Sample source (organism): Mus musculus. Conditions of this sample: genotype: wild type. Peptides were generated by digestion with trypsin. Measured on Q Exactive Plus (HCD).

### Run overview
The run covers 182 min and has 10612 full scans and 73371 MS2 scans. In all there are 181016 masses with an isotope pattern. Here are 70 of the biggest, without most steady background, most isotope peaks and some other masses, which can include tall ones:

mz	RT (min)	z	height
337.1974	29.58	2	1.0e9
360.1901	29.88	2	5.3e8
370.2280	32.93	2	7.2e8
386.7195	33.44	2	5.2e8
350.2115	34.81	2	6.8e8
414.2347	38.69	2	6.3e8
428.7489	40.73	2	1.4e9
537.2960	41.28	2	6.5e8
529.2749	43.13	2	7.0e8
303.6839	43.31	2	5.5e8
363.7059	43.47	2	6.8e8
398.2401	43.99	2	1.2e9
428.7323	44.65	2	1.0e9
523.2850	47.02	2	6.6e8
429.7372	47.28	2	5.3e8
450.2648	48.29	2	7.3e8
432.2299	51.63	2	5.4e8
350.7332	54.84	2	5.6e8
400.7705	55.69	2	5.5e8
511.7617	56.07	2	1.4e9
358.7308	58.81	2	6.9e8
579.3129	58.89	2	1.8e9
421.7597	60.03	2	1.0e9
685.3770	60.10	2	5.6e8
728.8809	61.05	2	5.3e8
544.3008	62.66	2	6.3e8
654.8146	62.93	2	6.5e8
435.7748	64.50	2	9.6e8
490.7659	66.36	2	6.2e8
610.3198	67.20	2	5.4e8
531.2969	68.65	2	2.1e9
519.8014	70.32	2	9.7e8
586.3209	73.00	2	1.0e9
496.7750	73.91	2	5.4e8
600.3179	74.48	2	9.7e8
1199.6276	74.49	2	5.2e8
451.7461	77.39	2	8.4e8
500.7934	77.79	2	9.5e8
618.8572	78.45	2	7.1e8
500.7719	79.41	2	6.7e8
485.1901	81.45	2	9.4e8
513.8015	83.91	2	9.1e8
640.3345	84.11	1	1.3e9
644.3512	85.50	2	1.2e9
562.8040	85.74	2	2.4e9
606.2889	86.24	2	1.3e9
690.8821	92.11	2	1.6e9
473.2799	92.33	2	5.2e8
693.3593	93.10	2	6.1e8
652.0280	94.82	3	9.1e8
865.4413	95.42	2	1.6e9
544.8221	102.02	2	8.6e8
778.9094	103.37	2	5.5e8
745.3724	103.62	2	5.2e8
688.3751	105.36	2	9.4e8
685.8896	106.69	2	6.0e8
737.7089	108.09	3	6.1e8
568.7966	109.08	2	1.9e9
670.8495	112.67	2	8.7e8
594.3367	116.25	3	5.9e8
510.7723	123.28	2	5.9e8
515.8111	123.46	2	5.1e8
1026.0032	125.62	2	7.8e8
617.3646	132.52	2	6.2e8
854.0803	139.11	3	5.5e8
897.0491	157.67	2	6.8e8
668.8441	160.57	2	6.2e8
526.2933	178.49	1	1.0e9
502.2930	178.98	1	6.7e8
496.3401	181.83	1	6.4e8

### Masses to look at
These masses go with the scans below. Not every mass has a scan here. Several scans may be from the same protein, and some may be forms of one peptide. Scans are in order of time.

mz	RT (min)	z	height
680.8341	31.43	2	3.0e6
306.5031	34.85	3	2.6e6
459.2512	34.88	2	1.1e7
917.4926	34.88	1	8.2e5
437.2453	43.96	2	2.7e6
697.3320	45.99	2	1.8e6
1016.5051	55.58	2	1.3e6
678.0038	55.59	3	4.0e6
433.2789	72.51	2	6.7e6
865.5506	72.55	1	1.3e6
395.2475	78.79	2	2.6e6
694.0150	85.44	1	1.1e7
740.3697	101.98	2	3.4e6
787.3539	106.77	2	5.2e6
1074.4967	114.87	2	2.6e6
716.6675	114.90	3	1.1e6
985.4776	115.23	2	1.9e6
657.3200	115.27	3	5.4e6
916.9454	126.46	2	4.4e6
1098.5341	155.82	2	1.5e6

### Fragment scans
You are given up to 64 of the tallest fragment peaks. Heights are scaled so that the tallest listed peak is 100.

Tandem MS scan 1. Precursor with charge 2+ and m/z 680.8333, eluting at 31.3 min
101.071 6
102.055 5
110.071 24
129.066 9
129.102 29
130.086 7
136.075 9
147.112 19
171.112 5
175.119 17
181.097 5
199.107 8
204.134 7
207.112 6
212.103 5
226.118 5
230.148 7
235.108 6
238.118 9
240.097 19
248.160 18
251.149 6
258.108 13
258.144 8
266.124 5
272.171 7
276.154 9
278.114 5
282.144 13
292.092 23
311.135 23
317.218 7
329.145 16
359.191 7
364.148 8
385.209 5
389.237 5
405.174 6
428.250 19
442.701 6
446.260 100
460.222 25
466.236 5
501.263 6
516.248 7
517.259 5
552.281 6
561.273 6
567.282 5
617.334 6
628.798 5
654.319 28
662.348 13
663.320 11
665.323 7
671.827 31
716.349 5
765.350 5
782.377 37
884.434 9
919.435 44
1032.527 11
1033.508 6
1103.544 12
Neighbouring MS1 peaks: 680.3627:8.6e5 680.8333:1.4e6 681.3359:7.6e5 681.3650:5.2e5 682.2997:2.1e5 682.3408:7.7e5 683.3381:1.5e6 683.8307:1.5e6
Interpretation: EQALHQSTYQR
Confidence: 99%
Interpreted peaks: Q immonium (101.071); a1 (102.055); H immonium (110.071); Y immonium (136.075); y1 (175.119); b2-H2O (240.097); int. LH (251.149); b2 (258.108); int. HQ (266.124); b3-H2O (311.135); b3 (329.145); y7 2+ (460.222); y3 (466.236); y9 2+ (552.281); b5-H2O (561.273); y4 (567.282); y5 (654.319); precursor-H2O 2+ (671.827); y6-NH3 (765.350); y6 (782.377); y7 (919.435); y8 (1032.527); y9 (1103.544)

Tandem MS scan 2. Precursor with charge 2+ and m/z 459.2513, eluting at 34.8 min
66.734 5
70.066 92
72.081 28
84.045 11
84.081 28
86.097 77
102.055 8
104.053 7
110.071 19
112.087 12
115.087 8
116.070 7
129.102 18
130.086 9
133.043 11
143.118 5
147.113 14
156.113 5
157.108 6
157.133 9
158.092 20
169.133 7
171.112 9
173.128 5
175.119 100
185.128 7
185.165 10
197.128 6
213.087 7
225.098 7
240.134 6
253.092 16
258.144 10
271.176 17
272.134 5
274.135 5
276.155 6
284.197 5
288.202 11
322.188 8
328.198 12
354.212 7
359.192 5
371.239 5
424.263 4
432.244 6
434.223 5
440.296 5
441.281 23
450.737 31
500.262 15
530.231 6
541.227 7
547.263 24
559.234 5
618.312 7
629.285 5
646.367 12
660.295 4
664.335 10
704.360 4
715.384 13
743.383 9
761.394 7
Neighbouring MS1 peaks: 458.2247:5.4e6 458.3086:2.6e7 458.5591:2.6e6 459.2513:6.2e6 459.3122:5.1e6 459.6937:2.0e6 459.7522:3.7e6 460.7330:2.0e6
Interpretation: RDFQPVR
Confidence: 95%
Interpreted peaks: P immonium (70.066); V immonium (72.081); Q-NH3 immonium (84.045); R-NH3 immonium (112.087); y1-H2O (157.108); y1-NH3 (158.092); int. PV-CO (169.133); y1 (175.119); int. PV (197.128); b2 (272.134); b4 2+ (274.135); y3-NH3 (354.212); y3 (371.239); precursor-NH3 2+ (450.737); b4-NH3 (530.231); b4 (547.263); y5 (646.367); a6 (715.384); b6 (743.383); y6 (761.394)

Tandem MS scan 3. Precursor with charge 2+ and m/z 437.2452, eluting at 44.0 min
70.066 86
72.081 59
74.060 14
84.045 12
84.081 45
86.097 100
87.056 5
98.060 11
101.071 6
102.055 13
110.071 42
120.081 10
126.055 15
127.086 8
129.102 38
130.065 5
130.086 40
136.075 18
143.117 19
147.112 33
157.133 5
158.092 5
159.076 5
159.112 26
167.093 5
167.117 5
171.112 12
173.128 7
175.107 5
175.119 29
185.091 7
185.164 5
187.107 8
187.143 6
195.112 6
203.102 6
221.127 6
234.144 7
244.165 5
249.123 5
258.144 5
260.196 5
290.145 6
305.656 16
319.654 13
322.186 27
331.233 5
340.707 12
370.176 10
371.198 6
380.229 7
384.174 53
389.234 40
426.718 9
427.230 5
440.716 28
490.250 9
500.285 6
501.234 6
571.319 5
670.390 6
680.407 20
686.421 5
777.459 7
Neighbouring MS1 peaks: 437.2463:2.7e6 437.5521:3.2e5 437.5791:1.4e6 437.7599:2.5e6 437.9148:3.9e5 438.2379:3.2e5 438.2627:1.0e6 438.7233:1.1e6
Interpretation: TGNPPFIK
Confidence: 90%
Interpreted peaks: P immonium (70.066); a1 (74.060); K-NH3 immonium (84.081); L/I immonium (86.097); N immonium (87.056); F immonium (120.081); y1-H2O (129.102); y1-NH3 (130.086); y1 (147.112); b2 (159.076); y2 (260.196); b4 (370.176)

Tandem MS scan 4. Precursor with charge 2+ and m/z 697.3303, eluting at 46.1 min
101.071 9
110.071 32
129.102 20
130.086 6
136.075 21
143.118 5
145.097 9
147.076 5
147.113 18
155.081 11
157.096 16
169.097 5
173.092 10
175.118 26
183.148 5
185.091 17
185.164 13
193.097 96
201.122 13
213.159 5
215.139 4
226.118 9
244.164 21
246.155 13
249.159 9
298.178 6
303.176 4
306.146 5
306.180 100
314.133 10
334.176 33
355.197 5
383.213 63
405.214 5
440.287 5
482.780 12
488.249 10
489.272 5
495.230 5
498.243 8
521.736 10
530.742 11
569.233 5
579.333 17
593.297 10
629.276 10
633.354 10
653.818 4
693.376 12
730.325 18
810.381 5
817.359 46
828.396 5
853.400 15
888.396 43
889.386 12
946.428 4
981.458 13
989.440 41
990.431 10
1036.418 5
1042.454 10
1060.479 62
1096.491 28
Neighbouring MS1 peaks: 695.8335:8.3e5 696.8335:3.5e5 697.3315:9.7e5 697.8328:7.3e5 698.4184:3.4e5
Interpretation: SPIDQC[+57.0215]NPVHAR
Confidence: 90%
Interpreted peaks: Q immonium (101.071); H immonium (110.071); a2 (157.096); y1 (175.118); b2 (185.091); y2 (246.155); b3 (298.178); y3 (383.213); y5 (579.333); y11 2+ (653.818); y6 (693.376); y7 (853.400); y8 (981.458); y9 (1096.491)

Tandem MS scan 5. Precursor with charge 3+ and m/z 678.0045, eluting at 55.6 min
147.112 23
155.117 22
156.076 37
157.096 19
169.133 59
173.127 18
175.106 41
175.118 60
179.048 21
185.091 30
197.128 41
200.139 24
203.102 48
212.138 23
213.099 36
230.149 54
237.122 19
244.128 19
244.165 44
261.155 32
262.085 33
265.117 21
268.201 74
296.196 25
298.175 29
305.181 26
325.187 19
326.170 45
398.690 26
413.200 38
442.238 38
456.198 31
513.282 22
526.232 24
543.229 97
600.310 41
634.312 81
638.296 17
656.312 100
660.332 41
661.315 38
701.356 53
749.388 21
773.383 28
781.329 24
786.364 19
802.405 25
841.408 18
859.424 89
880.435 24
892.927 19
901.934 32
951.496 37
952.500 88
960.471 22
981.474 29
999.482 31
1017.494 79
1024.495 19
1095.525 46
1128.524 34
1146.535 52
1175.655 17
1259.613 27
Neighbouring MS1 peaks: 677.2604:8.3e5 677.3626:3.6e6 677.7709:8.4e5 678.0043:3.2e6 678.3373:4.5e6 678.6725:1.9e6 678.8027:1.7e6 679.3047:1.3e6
Interpretation: TKPVESMLEGTGTTSAHGTK
Confidence: 99%
Interpreted peaks: y1 (147.112); b2-H2O (212.138); b2 (230.149); y3 (305.181); int. PVE (326.170); int. PVES (413.200); y4 (442.238); y5 (513.282); y6 (600.310); y7 (701.356); b7 (773.383); y8 (802.405); y9-H2O (841.408); y9 (859.424); b18 2+ (892.927); y18 2+ (901.934); y10 (960.471); y11-H2O (999.482); y11 (1017.494); y12-H2O (1128.524); y12 (1146.535); y13 (1259.613)

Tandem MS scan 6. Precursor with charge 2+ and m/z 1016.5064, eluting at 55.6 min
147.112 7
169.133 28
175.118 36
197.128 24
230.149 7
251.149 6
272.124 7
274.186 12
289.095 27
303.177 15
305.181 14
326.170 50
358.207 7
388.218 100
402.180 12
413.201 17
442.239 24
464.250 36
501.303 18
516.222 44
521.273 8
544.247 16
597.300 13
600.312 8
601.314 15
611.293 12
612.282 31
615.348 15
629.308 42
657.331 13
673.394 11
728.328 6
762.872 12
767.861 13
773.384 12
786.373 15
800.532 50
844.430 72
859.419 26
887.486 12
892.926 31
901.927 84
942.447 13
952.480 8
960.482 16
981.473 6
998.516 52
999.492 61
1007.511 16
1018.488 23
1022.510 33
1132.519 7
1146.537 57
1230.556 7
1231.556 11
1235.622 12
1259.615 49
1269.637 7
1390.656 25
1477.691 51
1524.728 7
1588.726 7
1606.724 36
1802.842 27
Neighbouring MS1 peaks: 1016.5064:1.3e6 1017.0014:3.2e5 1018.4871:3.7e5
The same neutral mass as scan 5, in a different charge state and at about the same time. Recurring here: that scan's y3, y4, y6, y9, y10, y12, y13 and y18 2+.
Interpretation: TKPVESMLEGTGTTSAHGTK
Confidence: 99%
Interpreted peaks: y1 (147.112); b2 (230.149); y3 (305.181); int. PVE (326.170); int. PVES (413.201); y4 (442.239); y6 (600.312); b7 (773.384); y9 (859.419); b18 2+ (892.926); y18 2+ (901.927); y10 (960.482); y11-H2O (999.492); y12 (1146.537); y13 (1259.615); y14 (1390.656); y15 (1477.691); y16-H2O (1588.726); y16 (1606.724); y18 (1802.842)

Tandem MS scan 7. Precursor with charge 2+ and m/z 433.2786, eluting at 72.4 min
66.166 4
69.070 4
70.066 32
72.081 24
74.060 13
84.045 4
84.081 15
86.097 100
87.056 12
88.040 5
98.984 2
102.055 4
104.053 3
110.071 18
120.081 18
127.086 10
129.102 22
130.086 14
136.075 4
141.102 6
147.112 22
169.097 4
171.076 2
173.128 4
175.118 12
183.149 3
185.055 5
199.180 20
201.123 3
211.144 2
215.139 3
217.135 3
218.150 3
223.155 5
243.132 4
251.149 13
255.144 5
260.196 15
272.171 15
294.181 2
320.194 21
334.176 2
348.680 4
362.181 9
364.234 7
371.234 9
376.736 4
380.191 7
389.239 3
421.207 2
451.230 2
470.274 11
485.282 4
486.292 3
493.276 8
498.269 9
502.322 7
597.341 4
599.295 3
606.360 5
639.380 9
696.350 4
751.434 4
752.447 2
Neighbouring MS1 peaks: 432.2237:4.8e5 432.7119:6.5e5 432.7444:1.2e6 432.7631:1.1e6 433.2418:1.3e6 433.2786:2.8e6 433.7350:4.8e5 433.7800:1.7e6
Interpretation: LIHLEIK
Confidence: 90%
Interpreted peaks: E-H2O immonium (84.045); K-NH3 immonium (84.081); L/I immonium (86.097); E immonium (102.055); H immonium (110.071); y1-H2O (129.102); y1-NH3 (130.086); y1 (147.112); a2 (199.180); int. LE-CO (215.139); int. IH-CO (223.155); int. LE (243.132); int. IH (251.149); y2 (260.196); y5 2+ (320.194); int. HLE-H2O (362.181); b3 (364.234); y6 2+ (376.736); int. HLE (380.191); y3 (389.239); int. IHLE (493.276); y4 (502.322); b5 (606.360); y5 (639.380)

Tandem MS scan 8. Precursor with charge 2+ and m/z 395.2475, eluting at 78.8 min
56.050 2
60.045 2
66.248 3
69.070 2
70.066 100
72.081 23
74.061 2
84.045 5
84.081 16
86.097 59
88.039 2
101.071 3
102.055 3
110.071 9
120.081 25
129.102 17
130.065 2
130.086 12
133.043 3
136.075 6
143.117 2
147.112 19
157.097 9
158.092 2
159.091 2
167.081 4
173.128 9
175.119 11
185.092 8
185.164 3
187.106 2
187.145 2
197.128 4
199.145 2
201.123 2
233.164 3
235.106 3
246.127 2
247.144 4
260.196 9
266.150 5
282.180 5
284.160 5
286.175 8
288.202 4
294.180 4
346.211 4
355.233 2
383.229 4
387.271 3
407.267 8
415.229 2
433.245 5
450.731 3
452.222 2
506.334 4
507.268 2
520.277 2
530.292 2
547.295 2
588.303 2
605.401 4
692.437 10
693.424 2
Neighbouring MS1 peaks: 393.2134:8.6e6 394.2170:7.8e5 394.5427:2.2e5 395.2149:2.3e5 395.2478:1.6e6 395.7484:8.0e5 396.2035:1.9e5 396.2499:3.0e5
Interpretation: PSVVFLK
Confidence: 90%
Interpreted peaks: S immonium (60.045); P immonium (70.066); V immonium (72.081); K-NH3 immonium (84.081); L/I immonium (86.097); F immonium (120.081); y1-H2O (129.102); y1-NH3 (130.086); y1 (147.112); a2 (157.097); b2-H2O (167.081); b2 (185.092); int. SV (187.106); int. VV (199.145); int. VF (247.144); y2 (260.196); b3-H2O (266.150); b3 (284.160); int. SVV (286.175); int. VVF (346.211); a4 (355.233); b4 (383.229); y3 (407.267); int. SVVF (433.245); y4 (506.334); b5 (530.292); y5 (605.401); y6 (692.437)

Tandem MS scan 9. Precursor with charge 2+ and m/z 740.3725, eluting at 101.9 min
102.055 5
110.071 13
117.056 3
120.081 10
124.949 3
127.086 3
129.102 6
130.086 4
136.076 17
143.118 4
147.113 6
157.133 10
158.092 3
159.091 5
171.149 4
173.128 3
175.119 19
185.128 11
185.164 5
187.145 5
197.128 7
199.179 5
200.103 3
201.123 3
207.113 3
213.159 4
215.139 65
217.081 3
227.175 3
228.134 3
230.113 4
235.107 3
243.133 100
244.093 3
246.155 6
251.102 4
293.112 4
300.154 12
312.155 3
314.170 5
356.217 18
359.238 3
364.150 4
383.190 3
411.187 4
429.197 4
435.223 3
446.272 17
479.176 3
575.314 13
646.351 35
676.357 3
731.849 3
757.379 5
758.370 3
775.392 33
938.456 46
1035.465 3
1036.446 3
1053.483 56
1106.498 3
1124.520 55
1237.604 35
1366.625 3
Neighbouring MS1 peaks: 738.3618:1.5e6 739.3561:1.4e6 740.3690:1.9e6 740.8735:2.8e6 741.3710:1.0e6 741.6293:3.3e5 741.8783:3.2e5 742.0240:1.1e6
Interpretation: LELADYEAESLAR
Confidence: 99%
Interpreted peaks: E immonium (102.055); Y immonium (136.076); int. LA-CO (157.133); y1-NH3 (158.092); int. SL-CO (173.128); y1 (175.119); int. LA (185.128); int. SL (201.123); a2 (215.139); int. ES (217.081); b2 (243.133); y2 (246.155); int. YE (293.112); int. LAD (300.154); int. ELA (314.170); b3 (356.217); y3 (359.238); int. YEA (364.150); int. ELAD (429.197); y4 (446.272); int. ADYE (479.176); y5 (575.314); y6 (646.351); precursor-NH3 2+ (731.849); y7-H2O (757.379); y7-NH3 (758.370); y7 (775.392); y8 (938.456); y9-H2O (1035.465); y9 (1053.483); y10 (1124.520); y11 (1237.604)

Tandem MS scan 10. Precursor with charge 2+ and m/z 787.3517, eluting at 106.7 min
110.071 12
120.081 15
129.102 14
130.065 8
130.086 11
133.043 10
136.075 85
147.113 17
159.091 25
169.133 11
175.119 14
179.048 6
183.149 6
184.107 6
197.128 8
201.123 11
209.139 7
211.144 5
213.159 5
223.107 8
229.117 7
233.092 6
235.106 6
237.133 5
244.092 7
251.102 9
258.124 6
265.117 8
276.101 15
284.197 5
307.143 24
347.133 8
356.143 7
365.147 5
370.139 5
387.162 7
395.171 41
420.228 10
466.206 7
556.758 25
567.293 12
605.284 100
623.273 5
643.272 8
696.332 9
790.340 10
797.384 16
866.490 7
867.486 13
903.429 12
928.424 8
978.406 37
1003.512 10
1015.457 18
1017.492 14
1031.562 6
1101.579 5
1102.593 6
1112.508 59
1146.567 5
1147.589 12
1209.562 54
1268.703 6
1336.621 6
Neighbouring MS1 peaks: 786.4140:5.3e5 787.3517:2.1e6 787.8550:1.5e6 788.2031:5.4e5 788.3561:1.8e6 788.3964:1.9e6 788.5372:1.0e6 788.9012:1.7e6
Interpretation: YSNPPSMTEFLC[+57.0215]K
Confidence: 99%
Interpreted peaks: F immonium (120.081); y1-H2O (129.102); y1-NH3 (130.086); C(cam) immonium (133.043); Y immonium (136.075); y1 (147.113); a2 (223.107); b2-H2O (233.092); b2 (251.102); y2 (307.143); b3-H2O (347.133); b3 (365.147); y3 (420.228); y9 2+ (556.758); y4 (567.293); y10 2+ (605.284); int. PPSMTE (643.272); y5 (696.332); y6 (797.384); y7 (928.424); y8 (1015.457); y9 (1112.508); y10 (1209.562)

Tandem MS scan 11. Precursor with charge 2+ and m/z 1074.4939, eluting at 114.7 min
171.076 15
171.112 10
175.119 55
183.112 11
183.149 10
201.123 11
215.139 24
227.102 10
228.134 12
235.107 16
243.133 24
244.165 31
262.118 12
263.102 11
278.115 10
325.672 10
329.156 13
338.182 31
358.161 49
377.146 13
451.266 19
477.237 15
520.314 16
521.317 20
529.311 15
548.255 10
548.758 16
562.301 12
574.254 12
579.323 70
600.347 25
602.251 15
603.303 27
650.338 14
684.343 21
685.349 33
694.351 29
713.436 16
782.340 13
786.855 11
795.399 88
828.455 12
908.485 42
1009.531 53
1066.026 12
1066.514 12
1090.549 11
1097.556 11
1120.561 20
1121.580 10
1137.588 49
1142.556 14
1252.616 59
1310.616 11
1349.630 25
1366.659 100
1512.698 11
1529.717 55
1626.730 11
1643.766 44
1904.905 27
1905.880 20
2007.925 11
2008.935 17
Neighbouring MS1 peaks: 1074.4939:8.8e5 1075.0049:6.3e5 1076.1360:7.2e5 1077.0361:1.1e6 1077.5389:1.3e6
Interpretation: LEDFNYNN[+0.9840]QTITDQIYR
Confidence: 98%
Interpreted peaks: y1 (175.119); a2 (215.139); int. DF-CO (235.107); b2 (243.133); int. FN (262.118); int. DF (263.102); int. NY (278.115); y2 (338.182); b3 (358.161); int. DFN (377.146); y3 (451.266); y4-NH3 (562.301); y4 (579.323); b5-NH3 (602.251); y5 (694.351); b6 (782.340); y6 (795.399); y7 (908.485); y8 (1009.531); y9-NH3 (1120.561); y9 (1137.588); y10 (1252.616); y11-NH3 (1349.630); y11 (1366.659); y12-NH3 (1512.698); y12 (1529.717); y13-NH3 (1626.730); y13 (1643.766)

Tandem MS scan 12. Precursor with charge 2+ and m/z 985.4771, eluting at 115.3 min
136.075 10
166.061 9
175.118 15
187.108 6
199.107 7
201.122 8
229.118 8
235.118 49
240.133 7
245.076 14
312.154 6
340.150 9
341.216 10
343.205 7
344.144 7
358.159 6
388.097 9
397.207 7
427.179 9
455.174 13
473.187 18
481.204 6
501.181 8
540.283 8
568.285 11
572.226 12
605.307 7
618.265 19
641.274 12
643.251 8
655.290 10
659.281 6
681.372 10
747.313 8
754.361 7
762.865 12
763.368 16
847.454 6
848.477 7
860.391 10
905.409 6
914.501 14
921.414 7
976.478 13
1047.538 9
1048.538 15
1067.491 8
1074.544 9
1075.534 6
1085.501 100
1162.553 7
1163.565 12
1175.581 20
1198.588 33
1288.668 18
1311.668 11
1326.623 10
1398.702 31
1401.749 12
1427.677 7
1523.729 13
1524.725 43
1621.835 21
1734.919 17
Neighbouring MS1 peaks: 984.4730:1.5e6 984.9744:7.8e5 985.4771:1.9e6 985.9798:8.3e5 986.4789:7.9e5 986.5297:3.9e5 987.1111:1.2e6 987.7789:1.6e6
Interpretation: EDIDVSILPQLEHC[+57.0215]SSK
Confidence: 99%
Interpreted peaks: b2 (245.076); b3-H2O (340.150); int. DID (344.144); b3 (358.159); b4-H2O (455.174); b4 (473.187); y4 (481.204); int. PQLEH (605.307); y5 (618.265); b6-H2O (641.274); b6 (659.281); y6 (747.313); b7-H2O (754.361); y7 (860.391); precursor-H2O 2+ (976.478); y9-H2O (1067.491); y9 (1085.501); y10 (1198.588); y11 (1311.668); y12 (1398.702)
Another precursor seems to contribute: GTVGEPTYDAEFQHFLR [z=2] - y1 (175.118); y6 (847.454); y8 (1047.538); y9 (1162.553); y12 (1523.729)

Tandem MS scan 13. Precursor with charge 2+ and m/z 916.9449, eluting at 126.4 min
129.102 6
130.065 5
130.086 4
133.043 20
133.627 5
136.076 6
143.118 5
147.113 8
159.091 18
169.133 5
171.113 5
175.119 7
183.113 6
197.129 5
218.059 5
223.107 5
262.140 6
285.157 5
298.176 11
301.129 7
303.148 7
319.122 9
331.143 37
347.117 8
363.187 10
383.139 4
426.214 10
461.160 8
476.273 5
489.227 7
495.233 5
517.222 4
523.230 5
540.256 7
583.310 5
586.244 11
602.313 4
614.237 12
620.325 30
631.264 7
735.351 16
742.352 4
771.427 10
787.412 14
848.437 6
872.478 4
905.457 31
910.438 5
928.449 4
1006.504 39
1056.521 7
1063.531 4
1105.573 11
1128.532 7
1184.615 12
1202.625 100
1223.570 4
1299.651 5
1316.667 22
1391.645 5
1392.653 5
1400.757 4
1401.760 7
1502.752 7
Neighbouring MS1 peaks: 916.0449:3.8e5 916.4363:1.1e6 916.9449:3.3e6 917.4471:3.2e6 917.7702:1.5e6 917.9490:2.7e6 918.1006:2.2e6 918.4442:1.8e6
Interpretation: LGC[+57.0215]WNPVTGLN[+0.9840]GSLTDK
Confidence: 99%
Interpreted peaks: y1-H2O (129.102); y1-NH3 (130.086); C(cam) immonium (133.043); a2 (143.118); y1 (147.113); W immonium (159.091); int. PV-CO (169.133); b2 (171.113); int. PV (197.129); int. GC[+57.0215] (218.059); y2 (262.140); int. PVT (298.176); int. WN (301.129); a3 (303.148); int. C[+57.0215]W-CO (319.122); b3 (331.143); int. C[+57.0215]W (347.117); y3 (363.187); int. C[+57.0215]WN (461.160); y4 (476.273); a4 (489.227); b4 (517.222); int. PVTGLN[+0.9840] (583.310); y6-H2O (602.313); b5-NH3 (614.237); y6 (620.325); b5 (631.264); y7 (735.351); y8 (848.437); y9 (905.457); y10 (1006.504); y11 (1105.573); y12-H2O (1184.615); y12 (1202.625); y13-NH3 (1299.651); y13 (1316.667); y14 (1502.752)

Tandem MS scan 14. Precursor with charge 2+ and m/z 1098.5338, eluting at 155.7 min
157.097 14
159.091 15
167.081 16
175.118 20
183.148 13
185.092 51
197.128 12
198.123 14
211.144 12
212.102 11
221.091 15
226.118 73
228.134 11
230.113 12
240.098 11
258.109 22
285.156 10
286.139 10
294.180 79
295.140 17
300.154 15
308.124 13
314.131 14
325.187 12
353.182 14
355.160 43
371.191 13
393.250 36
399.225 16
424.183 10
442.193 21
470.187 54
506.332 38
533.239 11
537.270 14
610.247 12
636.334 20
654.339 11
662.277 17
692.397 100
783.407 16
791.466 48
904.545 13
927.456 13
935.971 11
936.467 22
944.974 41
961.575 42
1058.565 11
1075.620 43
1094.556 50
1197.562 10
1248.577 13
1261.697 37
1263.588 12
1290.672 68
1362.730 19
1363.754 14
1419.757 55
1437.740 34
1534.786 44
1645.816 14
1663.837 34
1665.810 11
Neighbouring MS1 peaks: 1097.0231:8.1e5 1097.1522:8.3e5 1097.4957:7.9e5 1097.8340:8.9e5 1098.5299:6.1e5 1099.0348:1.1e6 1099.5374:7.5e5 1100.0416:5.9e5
Interpretation: YGSPQEDGTWNGLVGELVFK
Confidence: 99%
Interpreted peaks: int. VG (157.097); W immonium (159.091); int. SP-H2O (167.081); int. SP (185.092); int. PQ-CO (198.123); b2 (221.091); int. PQ (226.118); int. QE-CO (230.113); int. QE-H2O (240.098); int. QE (258.109); int. NGL (285.156); int. VGE (286.139); y2 (294.180); int. GEL (300.154); b3 (308.124); int. PQE (355.160); y3 (393.250); int. LVGE (399.225); int. SPQE (442.193); int. PQED (470.187); y4 (506.332); b5 (533.239); b6 (662.277); y6 (692.397); y7 (791.466); y8 (904.545); y17-H2O 2+ (935.971); y17-NH3 2+ (936.467); y17 2+ (944.974); y9 (961.575); y10 (1075.620); y11 (1261.697); y12 (1362.730); y13 (1419.757); y14 (1534.786); y15-H2O (1645.816); y15 (1663.837)

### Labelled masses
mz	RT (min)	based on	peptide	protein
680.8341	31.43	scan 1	EQALHQSTYQR	Slc7a14
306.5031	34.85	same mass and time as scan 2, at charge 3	RDFQPVR	Atp2b3
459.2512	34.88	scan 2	RDFQPVR	Atp2b3
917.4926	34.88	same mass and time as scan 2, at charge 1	RDFQPVR	Atp2b3
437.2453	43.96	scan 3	TGNPPFIK	Jak2
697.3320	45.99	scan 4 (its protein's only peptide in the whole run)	SPIDQC[+57.0215]NPVHAR	Cnih3 (rests on one peptide)
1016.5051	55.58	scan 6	TKPVESMLEGTGTTSAHGTK	Slc7a14
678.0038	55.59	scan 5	TKPVESMLEGTGTTSAHGTK	Slc7a14
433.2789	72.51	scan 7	LIHLEIK	-
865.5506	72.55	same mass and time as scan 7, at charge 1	LIHLEIK	-
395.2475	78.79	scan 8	PSVVFLK	-
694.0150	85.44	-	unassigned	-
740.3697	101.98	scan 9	LELADYEAESLAR	Rgs7
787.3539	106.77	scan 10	YSNPPSMTEFLC[+57.0215]K	Agpat5
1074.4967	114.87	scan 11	LEDFNYNN[+0.9840]QTITDQIYR	Gabbr1
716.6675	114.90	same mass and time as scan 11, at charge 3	LEDFNYNN[+0.9840]QTITDQIYR	Gabbr1
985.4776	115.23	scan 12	EDIDVSILPQLEHC[+57.0215]SSK	Gabbr1
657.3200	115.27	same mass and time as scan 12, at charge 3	EDIDVSILPQLEHC[+57.0215]SSK	Gabbr1
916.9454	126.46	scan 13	LGC[+57.0215]WNPVTGLN[+0.9840]GSLTDK	Grid2
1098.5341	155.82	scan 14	YGSPQEDGTWNGLVGELVFK	Grid2

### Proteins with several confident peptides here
- Scans 1, 5 and 6: 2 peptides of Solute carrier family 7 member 14 (Slc7a14, Q8BXR1). These scans cover residues 29-48 and 685-695 of its 771 residues.
- Scans 11 and 12: 2 peptides of Gamma-aminobutyric acid type B receptor subunit 1 (Gabbr1, Q9WV18). These scans cover residues 494-510 and 747-763 of its 960 residues.
- Scans 13 and 14: 2 peptides of Glutamate receptor ionotropic, delta-2 (Grid2, Q61625). These scans cover residues 416-432 and 496-515 of its 1007 residues.